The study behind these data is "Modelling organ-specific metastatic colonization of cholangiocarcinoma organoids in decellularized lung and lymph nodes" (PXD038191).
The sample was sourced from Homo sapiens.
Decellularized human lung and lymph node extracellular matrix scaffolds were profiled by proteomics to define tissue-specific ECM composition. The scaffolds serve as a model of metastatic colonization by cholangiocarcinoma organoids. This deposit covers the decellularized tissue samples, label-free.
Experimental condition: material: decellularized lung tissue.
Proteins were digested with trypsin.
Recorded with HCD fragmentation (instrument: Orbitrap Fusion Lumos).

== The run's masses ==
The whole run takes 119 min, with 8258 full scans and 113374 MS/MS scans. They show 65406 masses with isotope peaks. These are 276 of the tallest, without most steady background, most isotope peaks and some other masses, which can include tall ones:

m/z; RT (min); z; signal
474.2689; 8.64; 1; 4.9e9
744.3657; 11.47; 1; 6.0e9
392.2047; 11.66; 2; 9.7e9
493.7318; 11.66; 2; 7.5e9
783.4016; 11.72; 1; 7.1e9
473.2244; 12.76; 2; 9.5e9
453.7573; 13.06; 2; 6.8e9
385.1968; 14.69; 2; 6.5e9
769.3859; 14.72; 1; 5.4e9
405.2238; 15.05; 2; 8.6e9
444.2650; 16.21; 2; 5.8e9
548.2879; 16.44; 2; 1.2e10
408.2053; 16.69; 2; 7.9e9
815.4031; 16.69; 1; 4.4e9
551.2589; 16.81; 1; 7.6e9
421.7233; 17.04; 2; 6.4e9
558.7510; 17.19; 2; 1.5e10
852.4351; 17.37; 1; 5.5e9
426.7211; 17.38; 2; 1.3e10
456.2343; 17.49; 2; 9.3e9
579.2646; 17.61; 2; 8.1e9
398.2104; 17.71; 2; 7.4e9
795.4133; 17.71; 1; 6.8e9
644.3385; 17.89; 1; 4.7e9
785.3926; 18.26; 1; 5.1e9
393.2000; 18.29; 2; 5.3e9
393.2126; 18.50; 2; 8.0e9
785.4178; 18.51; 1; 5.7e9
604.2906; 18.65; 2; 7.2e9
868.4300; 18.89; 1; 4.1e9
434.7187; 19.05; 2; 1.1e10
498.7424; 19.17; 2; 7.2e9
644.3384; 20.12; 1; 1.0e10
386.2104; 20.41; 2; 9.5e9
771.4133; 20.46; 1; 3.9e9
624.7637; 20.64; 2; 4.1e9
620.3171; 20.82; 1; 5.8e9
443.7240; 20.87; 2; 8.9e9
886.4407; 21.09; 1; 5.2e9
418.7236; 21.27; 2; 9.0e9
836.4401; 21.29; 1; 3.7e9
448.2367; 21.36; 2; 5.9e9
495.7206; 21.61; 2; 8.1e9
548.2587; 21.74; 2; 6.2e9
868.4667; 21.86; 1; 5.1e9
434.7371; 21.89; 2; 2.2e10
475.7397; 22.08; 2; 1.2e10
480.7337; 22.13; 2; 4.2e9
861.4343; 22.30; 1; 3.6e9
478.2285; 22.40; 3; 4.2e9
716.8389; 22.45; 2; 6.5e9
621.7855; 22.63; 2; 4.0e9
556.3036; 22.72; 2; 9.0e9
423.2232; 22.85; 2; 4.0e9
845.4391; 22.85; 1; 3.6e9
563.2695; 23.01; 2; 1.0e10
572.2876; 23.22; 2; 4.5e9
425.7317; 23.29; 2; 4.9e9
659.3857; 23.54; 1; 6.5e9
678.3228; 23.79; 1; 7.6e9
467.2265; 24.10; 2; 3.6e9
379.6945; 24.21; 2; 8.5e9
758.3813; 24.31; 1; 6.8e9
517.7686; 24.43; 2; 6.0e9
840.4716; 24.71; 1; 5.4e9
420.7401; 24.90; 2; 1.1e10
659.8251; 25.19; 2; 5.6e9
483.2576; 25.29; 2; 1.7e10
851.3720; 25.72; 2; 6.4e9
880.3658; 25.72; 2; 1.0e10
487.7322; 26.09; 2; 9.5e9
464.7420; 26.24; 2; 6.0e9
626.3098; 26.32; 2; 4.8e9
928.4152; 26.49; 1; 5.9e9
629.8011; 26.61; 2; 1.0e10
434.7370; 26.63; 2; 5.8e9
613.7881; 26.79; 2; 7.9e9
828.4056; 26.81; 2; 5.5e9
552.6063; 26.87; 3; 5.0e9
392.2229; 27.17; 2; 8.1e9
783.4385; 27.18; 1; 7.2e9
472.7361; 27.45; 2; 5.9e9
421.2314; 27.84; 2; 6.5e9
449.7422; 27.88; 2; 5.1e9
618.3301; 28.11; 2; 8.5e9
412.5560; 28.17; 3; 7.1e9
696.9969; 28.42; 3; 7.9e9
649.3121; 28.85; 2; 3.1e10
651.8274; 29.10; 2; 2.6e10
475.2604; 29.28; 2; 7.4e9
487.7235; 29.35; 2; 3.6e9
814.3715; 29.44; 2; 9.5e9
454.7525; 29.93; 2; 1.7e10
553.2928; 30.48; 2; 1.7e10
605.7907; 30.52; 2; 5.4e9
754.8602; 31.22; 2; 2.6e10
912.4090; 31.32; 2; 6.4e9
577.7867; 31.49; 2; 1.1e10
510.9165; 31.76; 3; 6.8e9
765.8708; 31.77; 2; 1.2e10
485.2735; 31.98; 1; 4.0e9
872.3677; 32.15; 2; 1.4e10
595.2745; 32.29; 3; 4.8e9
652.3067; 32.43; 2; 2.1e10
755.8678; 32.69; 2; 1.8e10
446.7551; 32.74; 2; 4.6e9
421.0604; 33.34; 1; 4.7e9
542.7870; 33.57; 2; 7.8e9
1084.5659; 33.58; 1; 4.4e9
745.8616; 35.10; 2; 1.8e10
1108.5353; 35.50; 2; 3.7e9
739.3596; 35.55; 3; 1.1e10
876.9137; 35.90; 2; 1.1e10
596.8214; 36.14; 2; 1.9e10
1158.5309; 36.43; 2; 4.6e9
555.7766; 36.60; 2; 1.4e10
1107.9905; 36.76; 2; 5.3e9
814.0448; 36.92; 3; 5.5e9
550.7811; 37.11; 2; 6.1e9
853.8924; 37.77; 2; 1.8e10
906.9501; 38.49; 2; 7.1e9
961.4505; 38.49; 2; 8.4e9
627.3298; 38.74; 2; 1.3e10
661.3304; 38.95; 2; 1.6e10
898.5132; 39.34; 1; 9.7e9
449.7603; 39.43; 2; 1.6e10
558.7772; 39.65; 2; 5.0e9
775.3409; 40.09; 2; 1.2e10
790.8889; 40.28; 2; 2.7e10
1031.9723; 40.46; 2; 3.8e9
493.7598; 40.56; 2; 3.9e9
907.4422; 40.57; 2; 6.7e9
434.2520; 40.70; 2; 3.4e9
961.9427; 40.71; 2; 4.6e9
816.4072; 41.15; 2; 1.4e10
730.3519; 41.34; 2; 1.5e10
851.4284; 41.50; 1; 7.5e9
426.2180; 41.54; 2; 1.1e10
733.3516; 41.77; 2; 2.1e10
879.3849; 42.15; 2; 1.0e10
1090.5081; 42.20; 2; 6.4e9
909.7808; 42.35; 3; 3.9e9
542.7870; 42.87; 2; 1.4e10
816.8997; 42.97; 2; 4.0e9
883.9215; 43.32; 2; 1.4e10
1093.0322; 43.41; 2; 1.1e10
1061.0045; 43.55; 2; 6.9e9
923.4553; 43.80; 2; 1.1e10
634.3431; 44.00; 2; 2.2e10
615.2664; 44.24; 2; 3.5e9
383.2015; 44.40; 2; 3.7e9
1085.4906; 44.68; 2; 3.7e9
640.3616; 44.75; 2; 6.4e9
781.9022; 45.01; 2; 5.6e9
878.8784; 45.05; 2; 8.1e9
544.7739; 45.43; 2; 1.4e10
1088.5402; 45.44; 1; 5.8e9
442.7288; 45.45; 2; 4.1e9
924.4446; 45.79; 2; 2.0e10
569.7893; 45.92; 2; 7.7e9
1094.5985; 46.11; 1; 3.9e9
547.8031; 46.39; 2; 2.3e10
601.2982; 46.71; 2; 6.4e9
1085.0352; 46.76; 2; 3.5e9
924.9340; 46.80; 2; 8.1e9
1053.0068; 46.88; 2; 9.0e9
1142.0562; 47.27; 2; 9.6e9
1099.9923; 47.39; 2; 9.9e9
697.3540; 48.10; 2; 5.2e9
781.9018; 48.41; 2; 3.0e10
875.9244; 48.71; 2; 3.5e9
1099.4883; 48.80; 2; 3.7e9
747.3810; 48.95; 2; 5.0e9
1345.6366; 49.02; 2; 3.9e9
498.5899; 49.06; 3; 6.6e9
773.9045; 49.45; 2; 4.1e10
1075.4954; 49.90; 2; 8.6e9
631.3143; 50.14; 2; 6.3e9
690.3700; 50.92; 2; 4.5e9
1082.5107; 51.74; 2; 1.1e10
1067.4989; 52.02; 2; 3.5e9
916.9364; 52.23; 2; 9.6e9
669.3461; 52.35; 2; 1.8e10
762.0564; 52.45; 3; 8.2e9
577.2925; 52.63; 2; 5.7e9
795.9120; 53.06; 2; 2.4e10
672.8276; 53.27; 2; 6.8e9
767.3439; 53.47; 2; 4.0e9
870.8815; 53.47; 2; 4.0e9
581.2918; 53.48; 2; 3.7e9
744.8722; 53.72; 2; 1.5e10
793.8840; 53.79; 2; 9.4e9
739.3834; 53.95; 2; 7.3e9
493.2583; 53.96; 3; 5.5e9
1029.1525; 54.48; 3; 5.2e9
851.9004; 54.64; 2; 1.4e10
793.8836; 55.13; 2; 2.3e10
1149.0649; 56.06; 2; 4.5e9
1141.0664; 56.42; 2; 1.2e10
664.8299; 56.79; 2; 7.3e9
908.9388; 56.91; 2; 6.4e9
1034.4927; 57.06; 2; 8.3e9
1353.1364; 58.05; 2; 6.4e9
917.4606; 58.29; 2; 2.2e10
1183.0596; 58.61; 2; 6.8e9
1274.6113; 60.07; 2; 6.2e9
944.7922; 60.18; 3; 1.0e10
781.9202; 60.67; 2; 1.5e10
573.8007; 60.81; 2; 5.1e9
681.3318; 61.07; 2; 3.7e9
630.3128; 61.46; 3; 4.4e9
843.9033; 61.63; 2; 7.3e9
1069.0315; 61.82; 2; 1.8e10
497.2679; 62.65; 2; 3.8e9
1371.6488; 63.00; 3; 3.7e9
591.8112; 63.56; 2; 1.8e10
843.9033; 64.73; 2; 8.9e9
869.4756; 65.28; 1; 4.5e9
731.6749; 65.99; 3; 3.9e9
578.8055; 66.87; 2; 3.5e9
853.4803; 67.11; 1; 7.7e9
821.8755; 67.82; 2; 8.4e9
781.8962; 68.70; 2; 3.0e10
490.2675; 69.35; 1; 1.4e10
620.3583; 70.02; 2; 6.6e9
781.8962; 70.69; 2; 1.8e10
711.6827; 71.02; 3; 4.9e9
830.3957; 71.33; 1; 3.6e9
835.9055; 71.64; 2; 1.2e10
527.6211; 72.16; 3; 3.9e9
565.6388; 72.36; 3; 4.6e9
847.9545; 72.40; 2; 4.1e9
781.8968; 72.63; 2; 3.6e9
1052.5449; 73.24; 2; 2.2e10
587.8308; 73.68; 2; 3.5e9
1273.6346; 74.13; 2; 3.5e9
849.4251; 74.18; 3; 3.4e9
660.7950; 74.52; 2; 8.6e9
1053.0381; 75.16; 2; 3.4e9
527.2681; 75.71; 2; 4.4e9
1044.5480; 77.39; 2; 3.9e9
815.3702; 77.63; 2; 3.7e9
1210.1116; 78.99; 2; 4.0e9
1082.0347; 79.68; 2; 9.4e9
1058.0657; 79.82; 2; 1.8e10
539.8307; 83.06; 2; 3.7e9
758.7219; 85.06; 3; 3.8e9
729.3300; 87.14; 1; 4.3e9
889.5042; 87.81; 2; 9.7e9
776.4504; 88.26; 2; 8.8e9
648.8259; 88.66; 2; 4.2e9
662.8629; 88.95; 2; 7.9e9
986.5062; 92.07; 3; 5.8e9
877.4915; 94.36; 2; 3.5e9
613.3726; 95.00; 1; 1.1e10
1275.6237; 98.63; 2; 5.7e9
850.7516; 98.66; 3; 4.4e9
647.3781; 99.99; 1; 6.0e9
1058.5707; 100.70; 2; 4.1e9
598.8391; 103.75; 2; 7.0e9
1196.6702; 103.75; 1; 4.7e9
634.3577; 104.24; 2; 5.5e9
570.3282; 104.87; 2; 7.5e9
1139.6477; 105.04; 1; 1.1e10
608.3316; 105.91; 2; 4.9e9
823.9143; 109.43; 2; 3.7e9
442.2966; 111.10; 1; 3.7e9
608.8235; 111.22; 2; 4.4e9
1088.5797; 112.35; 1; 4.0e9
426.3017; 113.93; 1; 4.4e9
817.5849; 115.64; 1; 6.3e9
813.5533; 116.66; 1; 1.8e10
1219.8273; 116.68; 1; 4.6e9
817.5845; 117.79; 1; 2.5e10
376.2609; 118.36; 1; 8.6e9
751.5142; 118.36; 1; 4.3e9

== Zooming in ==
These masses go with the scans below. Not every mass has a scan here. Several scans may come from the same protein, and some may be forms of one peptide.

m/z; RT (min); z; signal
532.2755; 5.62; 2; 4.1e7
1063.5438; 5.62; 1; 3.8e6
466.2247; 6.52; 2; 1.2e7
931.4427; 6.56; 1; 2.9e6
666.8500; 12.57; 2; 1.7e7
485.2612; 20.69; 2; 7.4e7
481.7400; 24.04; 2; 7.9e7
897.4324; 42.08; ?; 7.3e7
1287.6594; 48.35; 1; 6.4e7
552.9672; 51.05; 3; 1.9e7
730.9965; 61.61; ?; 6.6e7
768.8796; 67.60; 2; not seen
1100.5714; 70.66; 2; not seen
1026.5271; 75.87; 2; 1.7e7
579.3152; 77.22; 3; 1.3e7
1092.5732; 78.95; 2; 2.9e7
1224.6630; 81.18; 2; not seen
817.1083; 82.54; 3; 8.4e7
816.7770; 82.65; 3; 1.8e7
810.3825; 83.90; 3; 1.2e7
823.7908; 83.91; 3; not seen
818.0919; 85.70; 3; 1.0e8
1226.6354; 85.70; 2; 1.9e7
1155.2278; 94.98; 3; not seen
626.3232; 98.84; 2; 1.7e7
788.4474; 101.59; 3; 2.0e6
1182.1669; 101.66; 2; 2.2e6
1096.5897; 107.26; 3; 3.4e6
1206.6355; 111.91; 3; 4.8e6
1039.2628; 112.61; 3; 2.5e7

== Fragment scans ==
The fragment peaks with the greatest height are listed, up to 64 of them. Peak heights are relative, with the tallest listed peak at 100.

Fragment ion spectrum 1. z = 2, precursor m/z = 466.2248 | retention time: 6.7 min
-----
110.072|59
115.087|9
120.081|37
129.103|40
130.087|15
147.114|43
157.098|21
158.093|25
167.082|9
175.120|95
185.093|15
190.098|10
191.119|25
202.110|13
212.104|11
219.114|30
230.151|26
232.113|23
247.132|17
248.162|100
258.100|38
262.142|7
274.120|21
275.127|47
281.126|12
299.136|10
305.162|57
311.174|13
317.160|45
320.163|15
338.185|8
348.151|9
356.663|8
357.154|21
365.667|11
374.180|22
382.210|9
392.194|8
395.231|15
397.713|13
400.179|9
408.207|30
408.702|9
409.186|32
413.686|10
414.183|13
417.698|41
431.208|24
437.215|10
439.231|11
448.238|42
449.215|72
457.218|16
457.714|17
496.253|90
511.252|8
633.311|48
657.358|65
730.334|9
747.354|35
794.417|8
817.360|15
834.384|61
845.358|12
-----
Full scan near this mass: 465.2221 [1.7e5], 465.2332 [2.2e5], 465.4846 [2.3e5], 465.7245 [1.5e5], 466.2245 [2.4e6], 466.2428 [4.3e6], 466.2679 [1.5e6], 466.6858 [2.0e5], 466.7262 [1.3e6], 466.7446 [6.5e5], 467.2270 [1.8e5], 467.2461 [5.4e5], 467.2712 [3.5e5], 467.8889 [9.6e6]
Suggested sequence: PSNHGTYR [99%]
Fragment annotation: 175.120 -> y1+, 496.253 -> y4+, 834.384 -> y7+, 110.072 -> immonium H, 633.311 -> y5+, 317.160 -> y5++, 417.698 -> y7++, 747.354 -> y6+, 409.186 -> y7-NH3++, 158.093 -> y1-NH3+, 374.180 -> y6++, 157.098 -> a2+, 457.714 -> prec-NH3++, 457.218 -> prec-H2O++, 817.360 -> y7-NH3+, 185.093 -> b2+, 281.126 -> b3-H2O+, 439.231 -> y3+, 365.667 -> y6-NH3++, 299.136 -> b3+, 167.082 -> b2-H2O+, 730.334 -> y6-NH3+, 338.185 -> y2+

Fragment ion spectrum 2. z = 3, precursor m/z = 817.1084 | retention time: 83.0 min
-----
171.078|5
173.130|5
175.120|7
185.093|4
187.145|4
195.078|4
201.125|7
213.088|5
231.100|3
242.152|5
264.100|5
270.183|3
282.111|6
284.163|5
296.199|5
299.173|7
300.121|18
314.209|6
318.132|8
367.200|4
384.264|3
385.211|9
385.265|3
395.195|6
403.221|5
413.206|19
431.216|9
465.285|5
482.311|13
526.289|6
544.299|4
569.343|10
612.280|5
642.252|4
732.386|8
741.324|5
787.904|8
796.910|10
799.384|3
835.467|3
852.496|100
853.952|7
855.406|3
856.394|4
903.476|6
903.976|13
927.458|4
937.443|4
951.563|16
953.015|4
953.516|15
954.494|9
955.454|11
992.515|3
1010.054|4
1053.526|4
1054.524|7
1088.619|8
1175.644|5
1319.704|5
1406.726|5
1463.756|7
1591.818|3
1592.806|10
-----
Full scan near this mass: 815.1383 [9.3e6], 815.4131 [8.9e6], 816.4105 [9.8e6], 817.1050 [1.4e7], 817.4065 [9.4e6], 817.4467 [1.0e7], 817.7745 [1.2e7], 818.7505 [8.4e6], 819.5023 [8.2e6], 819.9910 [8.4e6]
Suggested sequence: ETSLIVTIQ[Deamidated]GSGSSHVPSVSPPIR [99%]
Fragment annotation: 852.496 -> y8+, 413.206 -> b4-H2O+, 300.121 -> b3-H2O+, 951.563 -> y9+, 953.516 -> y19++, 903.976 -> y18++, 482.311 -> y4+, 569.343 -> y5+, 796.910 -> y16++, 1592.806 -> y16+, 431.216 -> b4+, 732.386 -> y15++, 1088.619 -> y10+, 787.904 -> y16-H2O++, 318.132 -> b3+, 175.120 -> y1+, 201.125 -> int SL, 1463.756 -> y15+, 526.289 -> b5-H2O+, 314.209 -> int SLI, 1175.644 -> y11+, 296.199 -> int SLI-H2O, 284.163 -> int VPS, 465.285 -> y4-NH3+, 213.088 -> b2-H2O+, 1406.726 -> y14+, 1319.704 -> y13+, 173.130 -> int SL-CO, 403.221 -> a4+, 544.299 -> b5+, 1010.054 -> y20++, 185.093 -> int PS, 231.100 -> b2+, 835.467 -> y8-NH3+

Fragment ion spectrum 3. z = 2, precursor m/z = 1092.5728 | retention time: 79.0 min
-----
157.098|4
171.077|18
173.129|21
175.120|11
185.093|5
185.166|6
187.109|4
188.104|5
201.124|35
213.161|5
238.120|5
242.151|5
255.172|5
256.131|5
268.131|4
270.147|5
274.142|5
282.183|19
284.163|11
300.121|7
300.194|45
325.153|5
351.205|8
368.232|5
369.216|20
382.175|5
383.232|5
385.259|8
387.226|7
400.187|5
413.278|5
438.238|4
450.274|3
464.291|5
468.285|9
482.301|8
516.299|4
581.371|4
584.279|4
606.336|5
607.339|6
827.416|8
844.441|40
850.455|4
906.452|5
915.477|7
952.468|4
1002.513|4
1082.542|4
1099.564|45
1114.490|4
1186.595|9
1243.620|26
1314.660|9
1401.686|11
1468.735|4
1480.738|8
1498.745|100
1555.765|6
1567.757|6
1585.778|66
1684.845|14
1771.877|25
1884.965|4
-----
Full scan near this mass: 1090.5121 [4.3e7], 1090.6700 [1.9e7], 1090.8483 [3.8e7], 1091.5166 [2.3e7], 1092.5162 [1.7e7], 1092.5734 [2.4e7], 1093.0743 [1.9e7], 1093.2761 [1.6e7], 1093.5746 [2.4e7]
Suggested sequence: SIVISVSPSAGSPSAPGSSMPIR [99%]
Fragment annotation: 1498.745 -> y16+, 1585.778 -> y17+, 300.194 -> b3+, 1099.564 -> y11+, 844.441 -> y8+, 201.124 -> b2+, 1243.620 -> y13+, 1771.877 -> y19+, 173.129 -> a2+, 282.183 -> b3-H2O+, 1684.845 -> y18+, 1401.686 -> y15+, 175.120 -> y1+, 284.163 -> int VSP, 1186.595 -> y12+, 1314.660 -> y14+, 1480.738 -> y16-H2O+, 385.259 -> y3+, 827.416 -> y8-NH3+, 482.301 -> b5-H2O+, 387.226 -> int ISVS, 915.477 -> y9+, 185.166 -> int IV-CO, 1567.757 -> y17-H2O+, 213.161 -> int IV, 413.278 -> b4+, 368.232 -> y3-NH3+, 400.187 -> int PSAGS, 185.093 -> int SP, 256.131 -> int PSA, 238.120 -> int PSA-H2O, 274.142 -> int SVS, 1884.965 -> y20+, 1082.542 -> y11-NH3+, 516.299 -> y4+, 1002.513 -> y10+, 187.109 -> int SV, 581.371 -> b6-H2O+, 157.098 -> int SP-CO

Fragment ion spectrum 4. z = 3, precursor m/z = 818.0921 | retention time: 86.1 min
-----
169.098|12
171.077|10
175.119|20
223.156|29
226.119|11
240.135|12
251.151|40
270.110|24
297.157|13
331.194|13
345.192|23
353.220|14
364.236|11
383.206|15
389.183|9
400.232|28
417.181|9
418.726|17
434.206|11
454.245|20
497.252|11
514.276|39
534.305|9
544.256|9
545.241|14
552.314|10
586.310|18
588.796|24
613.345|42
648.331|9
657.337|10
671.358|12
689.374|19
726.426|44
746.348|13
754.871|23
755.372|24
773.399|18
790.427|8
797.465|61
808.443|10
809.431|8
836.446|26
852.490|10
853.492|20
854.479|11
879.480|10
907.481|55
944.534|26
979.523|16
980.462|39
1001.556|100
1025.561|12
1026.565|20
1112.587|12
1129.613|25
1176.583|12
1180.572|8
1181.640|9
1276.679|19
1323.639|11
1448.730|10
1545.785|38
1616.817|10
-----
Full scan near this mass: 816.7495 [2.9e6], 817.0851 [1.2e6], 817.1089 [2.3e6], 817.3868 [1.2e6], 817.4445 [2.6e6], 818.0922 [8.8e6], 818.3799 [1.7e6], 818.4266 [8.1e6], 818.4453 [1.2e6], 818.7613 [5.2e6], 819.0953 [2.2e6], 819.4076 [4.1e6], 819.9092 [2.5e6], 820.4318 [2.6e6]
Suggested sequence: HLISTHFAPGDFQGFALVNPQR [99%]
Fragment annotation: 1001.556 -> y9+, 797.465 -> y7+, 907.481 -> b8+, 726.426 -> y6+, 613.345 -> y5+, 251.151 -> b2+, 514.276 -> y4+, 1545.785 -> y14+, 223.156 -> a2+, 400.232 -> y3+, 836.446 -> b7+, 944.534 -> y8+, 1129.613 -> y10+, 270.110 -> int PGD, 588.796 -> b11++, 755.372 -> b14++ isotope, 345.192 -> b6++, 754.871 -> b14++, 454.245 -> b8++, 175.119 -> y1+, 689.374 -> b6+, 1276.679 -> y11+, 773.399 -> y14++, 418.726 -> b7++, 383.206 -> y3-NH3+, 545.241 -> int PGDFQ, 1112.587 -> y10-NH3+, 1176.583 -> b11+, 671.358 -> b6-H2O+, 169.098 -> int AP, 226.119 -> int PQ, 497.252 -> y4-NH3+, 364.236 -> b3+, 1323.639 -> b12+, 1448.730 -> y13+, 552.314 -> b5+, 808.443 -> a7+, 1616.817 -> y15+, 534.305 -> b5-H2O+, 417.181 -> int PGDF

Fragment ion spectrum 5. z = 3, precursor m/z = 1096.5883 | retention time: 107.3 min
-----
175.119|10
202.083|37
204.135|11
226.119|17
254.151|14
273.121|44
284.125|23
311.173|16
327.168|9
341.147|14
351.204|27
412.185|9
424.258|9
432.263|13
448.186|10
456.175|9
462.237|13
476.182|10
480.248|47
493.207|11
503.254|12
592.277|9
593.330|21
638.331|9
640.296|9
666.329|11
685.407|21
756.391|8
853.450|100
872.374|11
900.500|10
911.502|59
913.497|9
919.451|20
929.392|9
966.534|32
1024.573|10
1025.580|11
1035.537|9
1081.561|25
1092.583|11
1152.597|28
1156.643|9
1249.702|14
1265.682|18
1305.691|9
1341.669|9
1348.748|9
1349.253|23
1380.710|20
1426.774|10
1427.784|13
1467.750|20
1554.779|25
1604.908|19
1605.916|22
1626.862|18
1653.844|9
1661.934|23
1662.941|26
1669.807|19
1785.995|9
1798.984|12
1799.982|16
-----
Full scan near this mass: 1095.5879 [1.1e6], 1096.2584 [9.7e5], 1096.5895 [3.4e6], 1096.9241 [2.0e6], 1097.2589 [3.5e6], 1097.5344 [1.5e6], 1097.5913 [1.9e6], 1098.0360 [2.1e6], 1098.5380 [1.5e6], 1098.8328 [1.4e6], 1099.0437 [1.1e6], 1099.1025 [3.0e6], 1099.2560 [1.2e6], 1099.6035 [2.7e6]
Suggested sequence: SNAYGVAQSVVNLSVHGPPTVSVLPEGPVWVK [90%]
Fragment annotation: 911.502 -> y8+, 480.248 -> int PEGPV, 273.121 -> b3+, 202.083 -> b2+, 1662.941 -> y16+ isotope, 284.125 -> int PEG, 1661.934 -> y16+, 1349.253 -> y26++ isotope, 1605.916 -> y15+ isotope, 685.407 -> y6+, 1604.908 -> y15+, 1799.982 -> y17+ isotope, 254.151 -> int GPV, 432.263 -> y3+, 1798.984 -> y17+, 493.207 -> b5+, 666.329 -> int PEGPVW, 476.182 -> b5-NH3+, 1348.748 -> y26++, 592.277 -> b6+

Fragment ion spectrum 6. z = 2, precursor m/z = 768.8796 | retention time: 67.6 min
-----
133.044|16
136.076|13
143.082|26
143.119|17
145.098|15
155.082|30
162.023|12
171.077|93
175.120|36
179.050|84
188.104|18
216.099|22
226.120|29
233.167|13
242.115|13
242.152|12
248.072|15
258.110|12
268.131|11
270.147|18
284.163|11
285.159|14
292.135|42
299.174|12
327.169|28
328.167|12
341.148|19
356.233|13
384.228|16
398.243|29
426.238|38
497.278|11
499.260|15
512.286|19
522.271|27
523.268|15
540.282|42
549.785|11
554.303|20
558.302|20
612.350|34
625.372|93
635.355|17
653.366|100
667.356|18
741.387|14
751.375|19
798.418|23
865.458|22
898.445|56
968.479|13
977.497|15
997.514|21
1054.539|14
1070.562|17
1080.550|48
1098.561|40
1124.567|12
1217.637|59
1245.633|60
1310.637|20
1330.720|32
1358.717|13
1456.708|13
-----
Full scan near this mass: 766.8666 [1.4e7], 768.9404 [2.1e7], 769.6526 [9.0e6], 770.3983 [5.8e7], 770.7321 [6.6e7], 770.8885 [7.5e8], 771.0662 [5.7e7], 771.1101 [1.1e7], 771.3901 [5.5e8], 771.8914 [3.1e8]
Suggested sequence: SQSVRPGADVTFIC[Carbamidomethyl] [99%]
Fragment annotation: 179.050 -> y1+, 1245.633 -> b12+, 1217.637 -> a12+, 898.445 -> b9+, 1080.550 -> b11-H2O+, 292.135 -> y2+, 1098.561 -> b11+, 1330.720 -> a13+, 226.120 -> int PGA, 216.099 -> b2+, 997.514 -> b10+, 558.302 -> b5+, 341.148 -> int PGAD, 188.104 -> a2+, 1070.562 -> a11+, 133.044 -> immonium C(cam), 499.260 -> b10++, 1358.717 -> b13+, 549.785 -> b11++

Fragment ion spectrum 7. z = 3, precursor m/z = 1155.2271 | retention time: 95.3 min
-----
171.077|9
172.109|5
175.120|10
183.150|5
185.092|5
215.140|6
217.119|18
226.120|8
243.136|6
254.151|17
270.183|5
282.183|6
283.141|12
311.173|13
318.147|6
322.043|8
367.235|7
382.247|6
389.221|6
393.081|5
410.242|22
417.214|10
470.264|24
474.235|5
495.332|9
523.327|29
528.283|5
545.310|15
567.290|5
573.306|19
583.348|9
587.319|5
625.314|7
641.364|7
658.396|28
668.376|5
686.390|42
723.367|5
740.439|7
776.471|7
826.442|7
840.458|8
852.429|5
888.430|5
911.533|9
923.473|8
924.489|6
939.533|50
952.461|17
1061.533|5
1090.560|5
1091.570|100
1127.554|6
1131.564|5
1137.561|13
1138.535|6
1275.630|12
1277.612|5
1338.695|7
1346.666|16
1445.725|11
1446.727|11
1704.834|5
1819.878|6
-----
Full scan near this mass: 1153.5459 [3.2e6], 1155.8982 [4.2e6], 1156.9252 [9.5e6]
Suggested sequence: IESSSPSVTEGQTLDLNC[Carbamidomethyl]VVAGSAHAQVTWYR selected as M+1 [50%]; else IESSSPSVTEGQTLDLN[Deamidated]C[Carbamidomethyl]VVAGSAHAQVTWYR [30%]
A deamidated peptide is hard to tell from a heavier isotope of the unmodified one.
Fragment annotation for the first candidate: 1346.666 -> y12+, 1275.630 -> y11+, 1446.727 -> y13+ isotope, 1445.725 -> y13+, 175.120 -> y1+, 923.473 -> y7+, 625.314 -> y4+, 215.140 -> a2+, 243.136 -> b2+, 723.367 -> y13++, 1704.834 -> y15+, 888.430 -> b9+, 1131.564 -> y9+, 852.429 -> y6+

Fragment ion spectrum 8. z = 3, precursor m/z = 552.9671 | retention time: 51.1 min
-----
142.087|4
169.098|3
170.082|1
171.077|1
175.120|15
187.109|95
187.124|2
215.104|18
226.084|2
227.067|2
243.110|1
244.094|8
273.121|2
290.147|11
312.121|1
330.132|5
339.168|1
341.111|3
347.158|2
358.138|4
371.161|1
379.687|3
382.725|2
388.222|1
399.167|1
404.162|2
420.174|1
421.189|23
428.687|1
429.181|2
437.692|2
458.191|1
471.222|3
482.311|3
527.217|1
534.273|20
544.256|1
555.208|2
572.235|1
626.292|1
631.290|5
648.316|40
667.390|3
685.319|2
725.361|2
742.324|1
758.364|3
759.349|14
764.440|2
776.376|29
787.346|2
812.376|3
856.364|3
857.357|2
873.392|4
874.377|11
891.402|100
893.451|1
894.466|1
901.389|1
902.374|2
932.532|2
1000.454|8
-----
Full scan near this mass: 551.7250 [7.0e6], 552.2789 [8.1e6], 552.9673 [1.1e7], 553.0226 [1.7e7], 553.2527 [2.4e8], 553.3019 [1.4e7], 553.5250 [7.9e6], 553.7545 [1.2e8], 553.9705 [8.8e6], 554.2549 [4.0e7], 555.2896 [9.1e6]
Suggested sequence: SGSSAVHVPAPGGAPPIR [75%]
Fragment annotation: 175.120 -> y1+, 667.390 -> y7+, 471.222 -> b6-H2O+, 482.311 -> y4+, 764.440 -> y8+, 382.725 -> y8++, 725.361 -> b8+, 932.532 -> y10+, 626.292 -> b7+, 893.451 -> b10+

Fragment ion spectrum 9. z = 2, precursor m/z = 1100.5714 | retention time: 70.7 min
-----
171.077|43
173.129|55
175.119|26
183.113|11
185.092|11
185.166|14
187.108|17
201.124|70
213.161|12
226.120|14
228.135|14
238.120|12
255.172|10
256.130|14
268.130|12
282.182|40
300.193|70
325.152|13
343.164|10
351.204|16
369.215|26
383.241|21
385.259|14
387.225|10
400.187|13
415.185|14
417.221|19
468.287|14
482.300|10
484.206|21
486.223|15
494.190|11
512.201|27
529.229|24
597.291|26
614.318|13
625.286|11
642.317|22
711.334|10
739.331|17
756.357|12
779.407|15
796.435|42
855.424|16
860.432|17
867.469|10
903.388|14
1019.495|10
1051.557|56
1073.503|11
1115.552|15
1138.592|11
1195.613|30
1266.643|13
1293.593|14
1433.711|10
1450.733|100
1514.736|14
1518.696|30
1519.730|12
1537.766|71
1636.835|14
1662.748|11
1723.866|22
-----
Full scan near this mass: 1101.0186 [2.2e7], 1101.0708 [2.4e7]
Against scan 3, this peptide measures about 16.00 Da heavier. Shared peaks include that scan's b2+, b3+, y1+ and y3+. Shifted by that mass: scan 3's y8+ to 860.432, y11+ to 1115.552, y16+ to 1514.736.
Suggested sequence: SIVISVSPSAGSPSAP[Oxidation]GSSMPIR [75%]; else SIVISVSPSAGSPSAPGSSM[Oxidation]PIR [10%]
Localization is not certain.
Fragment annotation for the first candidate: 300.193 -> b3+, 201.124 -> b2+, 173.129 -> a2+, 282.182 -> b3-H2O+, 175.119 -> y1+, 860.432 -> y8+, 1115.552 -> y11+, 385.259 -> y3+, 1514.736 -> y16+, 256.130 -> int PSA, 400.187 -> int PSAGS, 238.120 -> int PSA-H2O, 183.113 -> b2-H2O+, 387.225 -> int ISVS, 482.300 -> b5-H2O+, 343.164 -> int SPSA

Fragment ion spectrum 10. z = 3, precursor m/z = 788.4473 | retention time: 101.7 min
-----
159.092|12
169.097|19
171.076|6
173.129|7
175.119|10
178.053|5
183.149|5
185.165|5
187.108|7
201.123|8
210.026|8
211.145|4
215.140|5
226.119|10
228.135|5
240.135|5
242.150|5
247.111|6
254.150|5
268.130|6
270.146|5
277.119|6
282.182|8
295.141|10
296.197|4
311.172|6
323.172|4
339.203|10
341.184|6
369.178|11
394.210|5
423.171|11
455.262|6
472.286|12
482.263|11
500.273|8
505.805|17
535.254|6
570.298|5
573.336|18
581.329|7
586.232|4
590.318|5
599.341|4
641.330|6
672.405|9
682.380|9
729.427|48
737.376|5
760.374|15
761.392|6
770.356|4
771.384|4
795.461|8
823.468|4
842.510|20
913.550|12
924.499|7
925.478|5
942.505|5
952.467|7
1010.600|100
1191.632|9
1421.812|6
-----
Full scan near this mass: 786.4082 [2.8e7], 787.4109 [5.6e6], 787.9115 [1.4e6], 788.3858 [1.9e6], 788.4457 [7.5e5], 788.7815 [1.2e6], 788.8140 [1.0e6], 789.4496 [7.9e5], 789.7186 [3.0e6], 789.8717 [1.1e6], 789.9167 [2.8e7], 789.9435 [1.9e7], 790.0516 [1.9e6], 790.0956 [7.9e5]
Suggested sequence: EASVLVTIEPAGSVPALGVTPTVR [90%]
Fragment annotation: 1010.600 -> y10+, 729.427 -> y7+, 842.510 -> y8+, 169.097 -> int PA, 573.336 -> y5+, 505.805 -> y10++, 913.550 -> y9+, 472.286 -> y4+, 482.263 -> b5-H2O+, 369.178 -> b4-H2O+, 175.119 -> y1+, 339.203 -> int PALG, 226.119 -> int PAG, 682.380 -> b7-H2O+, 672.405 -> y6+, 282.182 -> int PAL, 201.123 -> int VT, 795.461 -> b8-H2O+, 500.273 -> b5+, 581.329 -> b6-H2O+, 924.499 -> b9-H2O+, 187.108 -> int SV, 173.129 -> int VT-CO, 341.184 -> int GSVP, 1421.812 -> y15+, 455.262 -> y4-NH3+, 228.135 -> y4-NH3++, 215.140 -> int TI, 242.150 -> int ALG, 599.341 -> b6+, 823.468 -> y17-H2O++

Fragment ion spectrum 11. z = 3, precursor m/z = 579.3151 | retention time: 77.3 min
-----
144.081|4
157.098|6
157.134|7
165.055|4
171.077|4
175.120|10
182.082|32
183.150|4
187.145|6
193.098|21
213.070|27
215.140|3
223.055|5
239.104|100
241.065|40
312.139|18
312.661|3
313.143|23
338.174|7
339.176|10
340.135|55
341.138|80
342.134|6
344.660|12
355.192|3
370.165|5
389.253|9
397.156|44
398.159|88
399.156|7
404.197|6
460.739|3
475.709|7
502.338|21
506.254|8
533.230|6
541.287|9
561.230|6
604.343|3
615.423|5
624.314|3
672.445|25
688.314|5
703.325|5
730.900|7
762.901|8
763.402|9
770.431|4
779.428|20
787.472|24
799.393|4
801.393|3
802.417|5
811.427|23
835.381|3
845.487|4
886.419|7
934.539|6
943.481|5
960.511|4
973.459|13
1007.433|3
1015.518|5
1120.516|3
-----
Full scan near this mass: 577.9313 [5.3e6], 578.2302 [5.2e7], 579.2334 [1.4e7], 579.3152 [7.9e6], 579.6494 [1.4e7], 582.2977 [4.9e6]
Suggested sequence: LPTRAM[Oxidation]DFN[Deamidated]GILTIR selected as M+1 [65%]
Fragment annotation: 672.445 -> y6+, 787.472 -> y7+, 811.427 -> y14++, 502.338 -> y4+, 779.428 -> y14-CH4SO++, 175.120 -> y1+, 389.253 -> y3+, 763.402 -> y13++ isotope, 541.287 -> y14+++, 762.901 -> y13++, 730.900 -> y13-CH4SO++, 934.539 -> y8+, 802.417 -> y14-H2O++, 615.423 -> y5+, 183.150 -> a2+, 801.393 -> b7+, 1120.516 -> b10+

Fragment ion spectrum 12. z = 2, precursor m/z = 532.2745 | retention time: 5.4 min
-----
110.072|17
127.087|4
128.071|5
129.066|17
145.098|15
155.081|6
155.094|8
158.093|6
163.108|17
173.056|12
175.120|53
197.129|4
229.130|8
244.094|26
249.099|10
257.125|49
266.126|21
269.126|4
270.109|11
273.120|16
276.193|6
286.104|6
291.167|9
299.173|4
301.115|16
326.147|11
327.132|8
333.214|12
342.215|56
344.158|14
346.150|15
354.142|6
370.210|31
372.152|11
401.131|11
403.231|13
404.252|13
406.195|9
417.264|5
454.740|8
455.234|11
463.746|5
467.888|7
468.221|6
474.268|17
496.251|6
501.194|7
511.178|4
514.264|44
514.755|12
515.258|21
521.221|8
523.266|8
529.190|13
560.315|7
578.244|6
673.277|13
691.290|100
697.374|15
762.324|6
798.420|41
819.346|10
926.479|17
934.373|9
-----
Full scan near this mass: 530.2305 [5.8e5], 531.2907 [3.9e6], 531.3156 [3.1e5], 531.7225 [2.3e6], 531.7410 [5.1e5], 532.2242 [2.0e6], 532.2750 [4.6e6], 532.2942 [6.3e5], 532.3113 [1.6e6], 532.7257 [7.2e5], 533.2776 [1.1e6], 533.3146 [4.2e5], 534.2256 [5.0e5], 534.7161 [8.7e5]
Suggested sequence: HQTHGSQLR [99%]
Fragment annotation: 175.120 -> y1+, 798.420 -> y7+, 266.126 -> b2+, 926.479 -> y8+, 110.072 -> immonium H, 273.120 -> int GSQ, 697.374 -> y6+, 455.234 -> y8-NH3++, 249.099 -> b2-NH3+, 454.740 -> y8-H2O++, 523.266 -> prec-H2O++, 560.315 -> y5+, 158.093 -> y1-NH3+, 463.746 -> y8++

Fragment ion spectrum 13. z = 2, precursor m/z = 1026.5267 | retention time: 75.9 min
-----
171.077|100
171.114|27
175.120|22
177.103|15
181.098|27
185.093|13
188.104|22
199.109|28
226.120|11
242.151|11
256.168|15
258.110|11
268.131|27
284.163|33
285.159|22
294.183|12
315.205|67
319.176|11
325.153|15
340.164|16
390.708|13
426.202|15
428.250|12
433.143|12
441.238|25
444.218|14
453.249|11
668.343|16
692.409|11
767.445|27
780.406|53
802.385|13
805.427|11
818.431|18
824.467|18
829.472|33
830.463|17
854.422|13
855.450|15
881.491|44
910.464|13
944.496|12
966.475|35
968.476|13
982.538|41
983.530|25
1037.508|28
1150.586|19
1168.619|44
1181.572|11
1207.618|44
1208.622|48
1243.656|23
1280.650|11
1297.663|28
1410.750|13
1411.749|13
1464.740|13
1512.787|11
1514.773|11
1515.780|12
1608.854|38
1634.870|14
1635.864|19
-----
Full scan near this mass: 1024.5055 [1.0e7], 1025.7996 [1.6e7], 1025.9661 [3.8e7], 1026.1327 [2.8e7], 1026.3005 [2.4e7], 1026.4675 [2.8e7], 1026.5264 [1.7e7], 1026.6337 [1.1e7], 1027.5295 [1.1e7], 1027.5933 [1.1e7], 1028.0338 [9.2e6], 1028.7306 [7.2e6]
Suggested sequence: TGSPTPTLEWTGGPGGQLPAK [99%]
Fragment annotation: 315.205 -> y3+, 881.491 -> y10+, 1168.619 -> y12+, 982.538 -> y11+, 1608.854 -> y16+, 1297.663 -> y13+, 767.445 -> y8+, 441.238 -> int PTLE, 824.467 -> y9+, 340.164 -> int PGGQ, 325.153 -> b4-H2O+, 426.202 -> b5-H2O+, 855.450 -> y17++, 1411.749 -> y14+ isotope, 1410.750 -> y14+, 1280.650 -> y13-NH3+, 453.249 -> int PGGQL

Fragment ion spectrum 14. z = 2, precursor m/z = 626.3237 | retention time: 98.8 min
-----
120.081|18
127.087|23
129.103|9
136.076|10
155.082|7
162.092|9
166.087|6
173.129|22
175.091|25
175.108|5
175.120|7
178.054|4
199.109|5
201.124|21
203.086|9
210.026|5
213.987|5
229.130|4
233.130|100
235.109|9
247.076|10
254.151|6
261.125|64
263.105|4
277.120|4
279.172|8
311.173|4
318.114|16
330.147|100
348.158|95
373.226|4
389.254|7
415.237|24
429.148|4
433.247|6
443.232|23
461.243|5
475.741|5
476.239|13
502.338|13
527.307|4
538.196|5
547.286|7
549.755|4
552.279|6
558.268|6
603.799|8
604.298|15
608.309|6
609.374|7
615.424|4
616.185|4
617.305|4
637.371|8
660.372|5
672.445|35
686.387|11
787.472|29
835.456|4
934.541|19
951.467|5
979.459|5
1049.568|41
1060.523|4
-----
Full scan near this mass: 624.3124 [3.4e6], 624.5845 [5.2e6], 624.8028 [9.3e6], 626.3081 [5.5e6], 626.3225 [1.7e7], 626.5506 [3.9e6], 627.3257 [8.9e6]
Suggested sequence: AMDFN[Deamidated]GILTIR [99%]
Fragment annotation: 1049.568 -> y9+, 672.445 -> y6+, 787.472 -> y7+, 175.091 -> a2+, 934.541 -> y8+, 120.081 -> immonium F, 318.114 -> b3+, 502.338 -> y4+, 203.086 -> b2+, 175.120 -> y1+, 389.254 -> y3+, 615.424 -> y5+

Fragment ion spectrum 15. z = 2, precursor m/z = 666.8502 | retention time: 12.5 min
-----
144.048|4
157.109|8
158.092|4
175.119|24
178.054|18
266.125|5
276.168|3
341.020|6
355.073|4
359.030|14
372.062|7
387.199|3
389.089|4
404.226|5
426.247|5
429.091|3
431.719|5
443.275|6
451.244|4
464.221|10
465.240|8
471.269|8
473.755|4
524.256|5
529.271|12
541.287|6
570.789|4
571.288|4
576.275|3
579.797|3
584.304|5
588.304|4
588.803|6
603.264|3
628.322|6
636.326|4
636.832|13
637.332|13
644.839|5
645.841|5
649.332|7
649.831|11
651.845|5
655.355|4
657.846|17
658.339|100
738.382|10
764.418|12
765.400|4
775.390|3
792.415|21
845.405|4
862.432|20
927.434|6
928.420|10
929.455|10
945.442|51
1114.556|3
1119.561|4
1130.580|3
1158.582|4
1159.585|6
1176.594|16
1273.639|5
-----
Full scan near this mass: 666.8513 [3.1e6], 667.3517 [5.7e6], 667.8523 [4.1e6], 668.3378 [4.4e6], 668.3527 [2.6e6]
Suggested sequence: RGGSLPSHHQTR [99%]
Fragment annotation: 658.339 -> prec-NH3++, 175.119 -> y1+, 792.415 -> b8+, 862.432 -> y7+, 657.846 -> prec-H2O++, 1176.594 -> y11+, 764.418 -> a8+, 529.271 -> b10++, 465.240 -> b9++, 157.109 -> y1-H2O+, 471.269 -> b5+, 588.803 -> y11++, 541.287 -> y4+, 443.275 -> a5+, 1159.585 -> b11+ isotope, 266.125 -> int HQ, 404.226 -> y3+, 524.256 -> y4-NH3+, 431.719 -> y7++, 571.288 -> b11-H2O++ isotope, 1119.561 -> y10+, 655.355 -> b7+, 1158.582 -> b11+, 570.789 -> b11-H2O++, 158.092 -> y1-NH3+, 845.405 -> y7-NH3+, 1130.580 -> a11+, 775.390 -> b8-NH3+, 387.199 -> y3-NH3+, 276.168 -> y2+, 579.797 -> b11++

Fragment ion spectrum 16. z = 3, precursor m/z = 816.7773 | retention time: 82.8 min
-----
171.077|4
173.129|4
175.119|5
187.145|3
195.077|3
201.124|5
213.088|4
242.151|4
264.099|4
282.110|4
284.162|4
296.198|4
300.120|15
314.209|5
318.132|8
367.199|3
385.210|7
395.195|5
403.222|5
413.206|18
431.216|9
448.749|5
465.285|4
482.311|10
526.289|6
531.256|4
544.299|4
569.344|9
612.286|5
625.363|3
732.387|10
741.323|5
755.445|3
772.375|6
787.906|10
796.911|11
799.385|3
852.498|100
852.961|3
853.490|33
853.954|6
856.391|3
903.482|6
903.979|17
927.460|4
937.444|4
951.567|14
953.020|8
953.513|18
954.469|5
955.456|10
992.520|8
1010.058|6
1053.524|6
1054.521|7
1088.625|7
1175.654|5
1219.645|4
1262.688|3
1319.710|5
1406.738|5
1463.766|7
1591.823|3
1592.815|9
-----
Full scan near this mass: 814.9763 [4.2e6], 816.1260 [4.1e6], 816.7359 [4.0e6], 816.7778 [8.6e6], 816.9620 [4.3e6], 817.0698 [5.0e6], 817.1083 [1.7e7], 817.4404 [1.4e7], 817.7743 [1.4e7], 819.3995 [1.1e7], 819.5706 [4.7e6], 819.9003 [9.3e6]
Against scan 2, the neutral mass is about 0.99 Da lighter. Shared peaks include that scan's y8+, y9+, y10+, y11+, y13+, y14+, y15+ and y15++. Moved by the same mass, divided by the ion's charge: that scan's y16+ to 1591.823, y18++ to 903.482, y19++ to 953.020.
Suggested sequence: ETSLIVTIQGSGSSHVPSVSPPIR [99%]
Fragment annotation: 852.498 -> y8+, 413.206 -> b4-H2O+, 300.120 -> b3-H2O+, 951.567 -> y9+, 732.387 -> y15++, 482.311 -> y4+, 787.906 -> y16-NH3++, 569.344 -> y5+, 431.216 -> b4+, 953.020 -> y19++, 318.132 -> b3+, 1088.625 -> y10+, 1463.766 -> y15+, 903.482 -> y18++, 526.289 -> b5-H2O+, 314.209 -> int SLI, 1406.738 -> y14+, 1319.710 -> y13+, 201.124 -> int SL, 175.119 -> y1+, 1175.654 -> y11+, 403.222 -> a4+, 544.299 -> b5+, 296.198 -> int SLI-H2O, 242.151 -> int IQ, 284.162 -> int VPS, 173.129 -> int SL-CO, 465.285 -> y4-NH3+, 213.088 -> b2-H2O+, 755.445 -> y7+, 625.363 -> b6-H2O+, 1591.823 -> y16+, 1262.688 -> y12+, 852.961 -> y17++

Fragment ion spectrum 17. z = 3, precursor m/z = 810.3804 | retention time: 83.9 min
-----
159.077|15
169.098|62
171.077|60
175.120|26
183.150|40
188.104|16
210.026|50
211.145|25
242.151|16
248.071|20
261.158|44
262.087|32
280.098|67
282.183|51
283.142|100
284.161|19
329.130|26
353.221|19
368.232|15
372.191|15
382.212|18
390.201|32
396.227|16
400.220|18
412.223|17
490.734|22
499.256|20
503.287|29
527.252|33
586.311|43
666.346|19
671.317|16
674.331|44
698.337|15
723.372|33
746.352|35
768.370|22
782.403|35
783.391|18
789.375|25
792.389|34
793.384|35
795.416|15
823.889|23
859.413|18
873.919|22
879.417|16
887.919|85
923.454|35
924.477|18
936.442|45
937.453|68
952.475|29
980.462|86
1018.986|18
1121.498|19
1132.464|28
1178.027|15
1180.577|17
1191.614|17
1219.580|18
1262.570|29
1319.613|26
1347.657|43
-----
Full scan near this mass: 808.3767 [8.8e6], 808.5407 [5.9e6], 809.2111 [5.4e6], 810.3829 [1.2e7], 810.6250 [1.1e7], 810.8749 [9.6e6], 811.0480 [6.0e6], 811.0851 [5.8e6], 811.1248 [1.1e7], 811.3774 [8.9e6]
Suggested sequence: HQGSELHFPSVQPSDAGVYIC[Carbamidomethyl]T [90%]
Fragment annotation: 887.919 -> b17++, 937.453 -> b18++, 280.098 -> y2+, 936.442 -> b8+, 674.331 -> b12++, 1347.657 -> b12+, 527.252 -> int PSDAGV, 262.087 -> y2-H2O+, 789.375 -> b7+, 823.889 -> b15++, 284.161 -> int PSV, 859.413 -> b16++, 1018.986 -> b19++, 412.223 -> int PSVQ

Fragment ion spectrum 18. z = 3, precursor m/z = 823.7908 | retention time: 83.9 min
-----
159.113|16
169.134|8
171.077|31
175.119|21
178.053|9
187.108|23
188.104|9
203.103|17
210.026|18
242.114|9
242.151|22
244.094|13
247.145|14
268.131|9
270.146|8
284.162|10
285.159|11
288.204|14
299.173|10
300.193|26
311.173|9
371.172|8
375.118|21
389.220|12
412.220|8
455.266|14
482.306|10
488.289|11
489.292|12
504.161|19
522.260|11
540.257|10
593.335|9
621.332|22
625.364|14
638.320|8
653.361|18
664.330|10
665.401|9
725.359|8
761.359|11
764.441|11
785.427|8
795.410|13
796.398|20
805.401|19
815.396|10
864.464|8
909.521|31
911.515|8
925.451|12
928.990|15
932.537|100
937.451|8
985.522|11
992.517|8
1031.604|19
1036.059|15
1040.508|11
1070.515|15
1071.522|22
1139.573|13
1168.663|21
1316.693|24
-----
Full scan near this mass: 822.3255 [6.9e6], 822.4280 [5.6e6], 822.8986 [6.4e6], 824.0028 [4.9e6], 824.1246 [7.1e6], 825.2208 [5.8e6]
Suggested sequence: SVLVTIEASGSSAVHVPAPGGAPPIR [99%]
Fragment annotation: 932.537 -> y10+, 300.193 -> b3+, 187.108 -> b2+, 1168.663 -> y12+, 175.119 -> y1+, 1031.604 -> y11+, 159.113 -> a2+, 1036.059 -> y22++, 928.990 -> y20++, 288.204 -> y2+, 764.441 -> y8+, 985.522 -> y21++, 482.306 -> y4+, 593.335 -> y6-NH3+, 785.427 -> y17++, 864.464 -> y19++

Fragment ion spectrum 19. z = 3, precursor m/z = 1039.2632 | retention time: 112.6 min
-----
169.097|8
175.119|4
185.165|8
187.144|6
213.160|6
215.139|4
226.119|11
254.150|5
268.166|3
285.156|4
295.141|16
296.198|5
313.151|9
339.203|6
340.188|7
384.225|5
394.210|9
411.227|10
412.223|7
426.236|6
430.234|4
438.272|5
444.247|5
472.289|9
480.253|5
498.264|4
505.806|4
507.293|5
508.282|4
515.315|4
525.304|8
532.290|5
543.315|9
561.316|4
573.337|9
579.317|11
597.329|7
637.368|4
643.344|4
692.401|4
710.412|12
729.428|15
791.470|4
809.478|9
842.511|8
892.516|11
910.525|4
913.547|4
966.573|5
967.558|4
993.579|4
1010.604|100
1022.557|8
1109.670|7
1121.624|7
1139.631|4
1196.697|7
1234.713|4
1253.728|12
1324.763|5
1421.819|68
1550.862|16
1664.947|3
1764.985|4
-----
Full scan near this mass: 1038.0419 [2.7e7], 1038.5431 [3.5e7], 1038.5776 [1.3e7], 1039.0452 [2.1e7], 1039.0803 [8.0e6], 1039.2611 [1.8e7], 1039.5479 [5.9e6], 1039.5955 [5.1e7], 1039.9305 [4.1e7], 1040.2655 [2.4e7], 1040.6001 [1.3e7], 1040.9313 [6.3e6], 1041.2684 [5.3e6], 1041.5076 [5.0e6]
Against scan 10, this peptide measures about 752.45 Da heavier. Shared peaks include scan 10's y4+, y5+, y7+, y8+, y9+, y10+, y10++ and y15+.
Suggested sequence: VLGSSVPLEASVLVTIEPAGSVPALGVTPTVR [99%]
Fragment annotation: 1010.604 -> y10+, 1421.819 -> y15+, 1550.862 -> y16+, 729.428 -> y7+, 1253.728 -> y13+, 226.119 -> int PAG, 411.227 -> int PLEA, 313.151 -> int PAGS, 543.315 -> b6+, 472.289 -> y4+, 573.337 -> y5+, 1022.557 -> b11-H2O+, 185.165 -> a2+, 525.304 -> b6-H2O+, 842.511 -> y8+, 169.097 -> int PA, 597.329 -> int PLEASV, 1121.624 -> b12-H2O+, 412.223 -> int PAGSV, 1109.670 -> y11+, 340.188 -> int PLE, 1196.697 -> y12+, 426.236 -> b5-H2O+, 339.203 -> b4-H2O+, 213.160 -> b2+, 187.144 -> int TI-CO, 438.272 -> int PALGV, 1324.763 -> y14+, 444.247 -> b5+, 215.139 -> int TI, 913.547 -> y9+, 1764.985 -> y18+, 505.806 -> y10++, 993.579 -> y10-NH3+, 1234.713 -> b13-H2O+, 175.119 -> y1+, 1139.631 -> b12+, 268.166 -> int VPA

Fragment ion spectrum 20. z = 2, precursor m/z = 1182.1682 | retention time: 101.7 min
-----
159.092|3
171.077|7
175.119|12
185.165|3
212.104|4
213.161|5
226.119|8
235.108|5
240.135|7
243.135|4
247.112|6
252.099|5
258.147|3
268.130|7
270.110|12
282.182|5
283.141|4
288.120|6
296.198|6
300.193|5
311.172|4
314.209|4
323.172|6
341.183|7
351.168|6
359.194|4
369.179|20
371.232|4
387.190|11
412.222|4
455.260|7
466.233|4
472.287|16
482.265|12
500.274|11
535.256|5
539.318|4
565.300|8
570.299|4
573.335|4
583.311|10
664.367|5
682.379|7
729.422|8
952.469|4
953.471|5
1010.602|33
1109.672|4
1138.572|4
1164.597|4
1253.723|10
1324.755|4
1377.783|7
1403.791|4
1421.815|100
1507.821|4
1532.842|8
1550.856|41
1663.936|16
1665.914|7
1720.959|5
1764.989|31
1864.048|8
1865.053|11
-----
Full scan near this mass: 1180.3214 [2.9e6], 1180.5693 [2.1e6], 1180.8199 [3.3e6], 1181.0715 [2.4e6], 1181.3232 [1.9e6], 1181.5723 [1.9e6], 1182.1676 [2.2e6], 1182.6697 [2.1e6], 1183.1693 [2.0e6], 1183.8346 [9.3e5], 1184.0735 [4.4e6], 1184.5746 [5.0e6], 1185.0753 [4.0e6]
Same neutral mass as scan 10, in a different charge state and at about the same time. Recurring here: that scan's b5+, y1+, y4+, y5+, y7+, y10+ and y15+.
Suggested sequence: EASVLVTIEPAGSVPALGVTPTVR [99%]
Fragment annotation: 1421.815 -> y15+, 1550.856 -> y16+, 1010.602 -> y10+, 1764.989 -> y18+, 369.179 -> b4-H2O+, 472.287 -> y4+, 1663.936 -> y17+, 270.110 -> b3-H2O+, 175.119 -> y1+, 482.265 -> b5-H2O+, 500.274 -> b5+, 387.190 -> b4+, 1865.053 -> y19+ isotope, 1253.723 -> y13+, 729.422 -> y7+, 1864.048 -> y19+, 1532.842 -> y16-H2O+, 226.119 -> int PAG, 455.260 -> y4-NH3+, 682.379 -> b7-H2O+, 240.135 -> int ASV-H2O, 341.183 -> int GSVP, 296.198 -> int LVT-H2O, 288.120 -> b3+, 213.161 -> int VL, 300.193 -> int SVL, 282.182 -> int PAL, 1324.755 -> y14+, 1403.791 -> y15-H2O+, 359.194 -> a4+, 539.318 -> int PALGVT, 1109.672 -> y11+, 243.135 -> int IE, 371.232 -> int ASVL, 573.335 -> y5+, 412.222 -> int PAGSV, 314.209 -> int LVT, 185.165 -> int VL-CO, 258.147 -> int ASV

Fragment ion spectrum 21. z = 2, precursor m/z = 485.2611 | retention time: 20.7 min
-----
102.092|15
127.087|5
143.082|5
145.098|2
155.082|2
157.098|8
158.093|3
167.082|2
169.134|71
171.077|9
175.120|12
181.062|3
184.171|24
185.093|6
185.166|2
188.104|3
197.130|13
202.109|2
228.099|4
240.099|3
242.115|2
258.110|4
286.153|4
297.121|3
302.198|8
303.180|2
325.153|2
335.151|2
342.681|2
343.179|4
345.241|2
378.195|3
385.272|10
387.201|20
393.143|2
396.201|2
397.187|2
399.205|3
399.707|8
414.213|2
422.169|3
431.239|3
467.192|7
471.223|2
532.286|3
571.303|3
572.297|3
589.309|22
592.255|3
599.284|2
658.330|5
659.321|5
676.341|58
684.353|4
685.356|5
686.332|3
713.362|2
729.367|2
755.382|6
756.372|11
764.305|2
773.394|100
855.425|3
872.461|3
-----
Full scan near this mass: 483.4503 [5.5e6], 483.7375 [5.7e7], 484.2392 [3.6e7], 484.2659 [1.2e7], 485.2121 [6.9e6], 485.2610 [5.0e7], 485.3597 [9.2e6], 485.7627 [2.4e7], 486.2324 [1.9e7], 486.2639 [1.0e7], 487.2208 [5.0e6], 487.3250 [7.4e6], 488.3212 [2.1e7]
Suggested sequence: PVPSGTQQR [99%]
Fragment annotation: 773.394 -> y7+, 169.134 -> a2+, 676.341 -> y6+, 589.309 -> y5+, 387.201 -> y7++, 197.130 -> b2+, 175.120 -> y1+, 756.372 -> y7-NH3+, 157.098 -> int PS-CO, 755.382 -> y7-H2O+, 185.093 -> int PS, 658.330 -> y6-H2O+, 659.321 -> y6-NH3+, 286.153 -> y2-NH3+, 571.303 -> y5-H2O+, 532.286 -> y4+, 378.195 -> y7-H2O++, 431.239 -> y3+, 158.093 -> y1-NH3+, 872.461 -> y8+, 599.284 -> int PSGTQQ, 303.180 -> y2+, 471.223 -> int PSGTQ, 167.082 -> int PS-H2O, 414.213 -> y3-NH3+, 242.115 -> int PSG

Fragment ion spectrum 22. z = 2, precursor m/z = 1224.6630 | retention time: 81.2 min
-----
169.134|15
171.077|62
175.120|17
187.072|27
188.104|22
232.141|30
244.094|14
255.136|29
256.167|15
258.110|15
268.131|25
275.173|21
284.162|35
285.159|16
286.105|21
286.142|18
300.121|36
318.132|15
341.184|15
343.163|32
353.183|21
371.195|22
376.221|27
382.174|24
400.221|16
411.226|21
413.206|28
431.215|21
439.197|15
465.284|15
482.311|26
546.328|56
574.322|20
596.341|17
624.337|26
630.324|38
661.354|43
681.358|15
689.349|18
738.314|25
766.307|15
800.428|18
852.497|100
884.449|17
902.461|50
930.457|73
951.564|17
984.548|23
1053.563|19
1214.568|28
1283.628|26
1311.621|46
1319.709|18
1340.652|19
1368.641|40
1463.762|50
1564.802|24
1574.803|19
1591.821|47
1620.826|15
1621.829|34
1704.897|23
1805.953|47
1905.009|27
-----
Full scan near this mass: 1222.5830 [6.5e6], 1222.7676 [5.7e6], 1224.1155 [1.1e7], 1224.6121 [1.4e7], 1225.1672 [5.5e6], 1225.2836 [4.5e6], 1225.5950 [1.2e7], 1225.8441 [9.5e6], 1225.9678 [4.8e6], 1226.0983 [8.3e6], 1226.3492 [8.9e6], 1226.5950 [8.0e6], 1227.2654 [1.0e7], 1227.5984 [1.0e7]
The same neutral mass as scan 16, in a different charge state, but 2 min earlier. The peaks in common include that scan's b4+, y1+, y4+, y8+, y9+, y13+, y15+ and y16+.
Suggested sequence: ETSLIVTIQGSGSSHVPSVSPPIR [99%]
Fragment annotation: 852.497 -> y8+, 1463.762 -> y15+, 1591.821 -> y16+, 1805.953 -> y18+, 300.121 -> b3-H2O+, 284.162 -> int VPS, 413.206 -> b4-H2O+, 1905.009 -> y19+, 482.311 -> y4+, 1704.897 -> y17+, 371.195 -> int PSVS, 431.215 -> b4+, 1574.803 -> y16-NH3+, 1319.709 -> y13+, 175.120 -> y1+, 951.564 -> y9+, 400.221 -> int TIQG, 318.132 -> b3+, 465.284 -> y4-NH3+

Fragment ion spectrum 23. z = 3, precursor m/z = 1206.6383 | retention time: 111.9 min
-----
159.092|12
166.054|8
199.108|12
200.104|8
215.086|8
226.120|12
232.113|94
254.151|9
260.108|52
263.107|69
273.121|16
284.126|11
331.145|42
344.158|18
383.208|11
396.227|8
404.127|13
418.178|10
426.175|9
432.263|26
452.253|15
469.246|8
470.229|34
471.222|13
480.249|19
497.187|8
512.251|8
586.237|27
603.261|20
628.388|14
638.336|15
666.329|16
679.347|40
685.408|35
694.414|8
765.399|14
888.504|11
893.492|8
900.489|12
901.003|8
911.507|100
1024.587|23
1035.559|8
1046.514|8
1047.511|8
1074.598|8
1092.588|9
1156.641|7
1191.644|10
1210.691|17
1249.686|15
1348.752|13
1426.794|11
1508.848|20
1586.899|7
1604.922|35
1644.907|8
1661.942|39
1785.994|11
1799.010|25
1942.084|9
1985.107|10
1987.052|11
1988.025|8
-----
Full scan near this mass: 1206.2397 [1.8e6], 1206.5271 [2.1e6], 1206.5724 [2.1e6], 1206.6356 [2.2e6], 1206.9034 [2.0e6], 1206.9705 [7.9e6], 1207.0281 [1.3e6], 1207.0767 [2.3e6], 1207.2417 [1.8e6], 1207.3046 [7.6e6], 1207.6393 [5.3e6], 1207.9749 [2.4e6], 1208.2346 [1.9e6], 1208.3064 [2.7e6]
Compared with scan 5, this peptide measures about 330.15 Da heavier. Recurring here: that scan's y3+, y6+, y8+, y15+, y16+, y17+ and y26++. Shifted by that mass: scan 5's b3+ to 603.261 (b6+ here).
Suggested sequence: C[Carbamidomethyl]VASNAYGVAQSVVNLSVHGPPTVSVLPEGPVWVK [90%]
Fragment annotation: 911.507 -> y8+, 232.113 -> a2+, 260.108 -> b2+, 331.145 -> b3+, 1661.942 -> y16+, 685.408 -> y6+, 1604.922 -> y15+, 586.237 -> b6-NH3+, 432.263 -> y3+, 1799.010 -> y17+, 1024.587 -> y9+, 603.261 -> b6+, 480.249 -> int PEGPV, 344.158 -> int ASNA, 1210.691 -> y11+, 666.329 -> int PEGPVW, 273.121 -> int ASN, 628.388 -> y5+, 1348.752 -> y26++, 159.092 -> immonium W, 199.108 -> int PT, 284.126 -> int PEG, 383.208 -> int PVW, 1426.794 -> y28++, 418.178 -> b4+, 1985.107 -> y19+, 254.151 -> int GPV, 1047.511 -> b21-NH3++, 200.104 -> int AQ, 1644.907 -> y16-NH3+, 893.492 -> y8-H2O+, 1586.899 -> y15-H2O+

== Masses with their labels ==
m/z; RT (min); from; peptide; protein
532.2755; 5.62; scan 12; HQTHGSQLR; HSPG2
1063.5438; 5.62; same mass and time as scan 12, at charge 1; HQTHGSQLR; HSPG2
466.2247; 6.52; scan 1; PSNHGTYR; HSPG2
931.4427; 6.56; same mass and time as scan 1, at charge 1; PSNHGTYR; HSPG2
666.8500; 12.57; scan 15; RGGSLPSHHQTR; HSPG2
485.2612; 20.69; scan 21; PVPSGTQQR; HSPG2
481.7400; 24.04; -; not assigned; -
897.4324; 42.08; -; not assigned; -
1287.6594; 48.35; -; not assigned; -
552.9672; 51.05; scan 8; SGSSAVHVPAPGGAPPIR (uncertain); HSPG2, if the peptide is right
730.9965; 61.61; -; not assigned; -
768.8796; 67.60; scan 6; SQSVRPGADVTFIC[Carbamidomethyl]; HSPG2
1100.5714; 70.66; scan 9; SIVISVSPSAGSPSAP[Oxidation]GSSMPIR (site uncertain); HSPG2
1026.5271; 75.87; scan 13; TGSPTPTLEWTGGPGGQLPAK; HSPG2
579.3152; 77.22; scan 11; LPTRAM[Oxidation]DFN[Deamidated]GILTIR selected as M+1 (uncertain); HSPG2, if the peptide is right
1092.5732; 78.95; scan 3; SIVISVSPSAGSPSAPGSSMPIR; HSPG2
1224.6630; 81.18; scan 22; ETSLIVTIQGSGSSHVPSVSPPIR; HSPG2
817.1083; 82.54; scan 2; ETSLIVTIQ[Deamidated]GSGSSHVPSVSPPIR; HSPG2
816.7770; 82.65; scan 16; ETSLIVTIQGSGSSHVPSVSPPIR; HSPG2
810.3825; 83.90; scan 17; HQGSELHFPSVQPSDAGVYIC[Carbamidomethyl]T; HSPG2
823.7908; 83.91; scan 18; SVLVTIEASGSSAVHVPAPGGAPPIR; HSPG2
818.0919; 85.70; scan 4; HLISTHFAPGDFQGFALVNPQR; HSPG2
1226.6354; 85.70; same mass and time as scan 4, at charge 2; HLISTHFAPGDFQGFALVNPQR; HSPG2
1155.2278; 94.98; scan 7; IESSSPSVTEGQTLDLNC[Carbamidomethyl]VVAGSAHAQVTWYR selected as M+1 (uncertain); HSPG2
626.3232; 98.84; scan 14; AMDFN[Deamidated]GILTIR; HSPG2
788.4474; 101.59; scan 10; EASVLVTIEPAGSVPALGVTPTVR; HSPG2
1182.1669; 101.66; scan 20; EASVLVTIEPAGSVPALGVTPTVR; HSPG2
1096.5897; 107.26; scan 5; SNAYGVAQSVVNLSVHGPPTVSVLPEGPVWVK; HSPG2
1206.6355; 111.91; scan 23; C[Carbamidomethyl]VASNAYGVAQSVVNLSVHGPPTVSVLPEGPVWVK; HSPG2
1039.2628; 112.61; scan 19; VLGSSVPLEASVLVTIEPAGSVPALGVTPTVR; HSPG2

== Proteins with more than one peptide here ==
- Scans 1, 2, 3, 4, 5, 6, 7, 9, 10, 12, 13, 14, 15, 16, 17, 18, 19, 20, 21, 22 and 23: 17 peptides of Basement membrane-specific heparan sulfate proteoglycan core protein (HSPG2, P98160). These scans cover residues 1342-1363, 1717-1747, 1780-1793, 1818-1828, 1890-1910, 2055-2086, 2409-2440, 2610-2633, 2708-2730, 2763-2774, 2805-2830, 2969-2977 and 3083-3125 of its 4391 residues. Scans 8 and 11 may belong here too.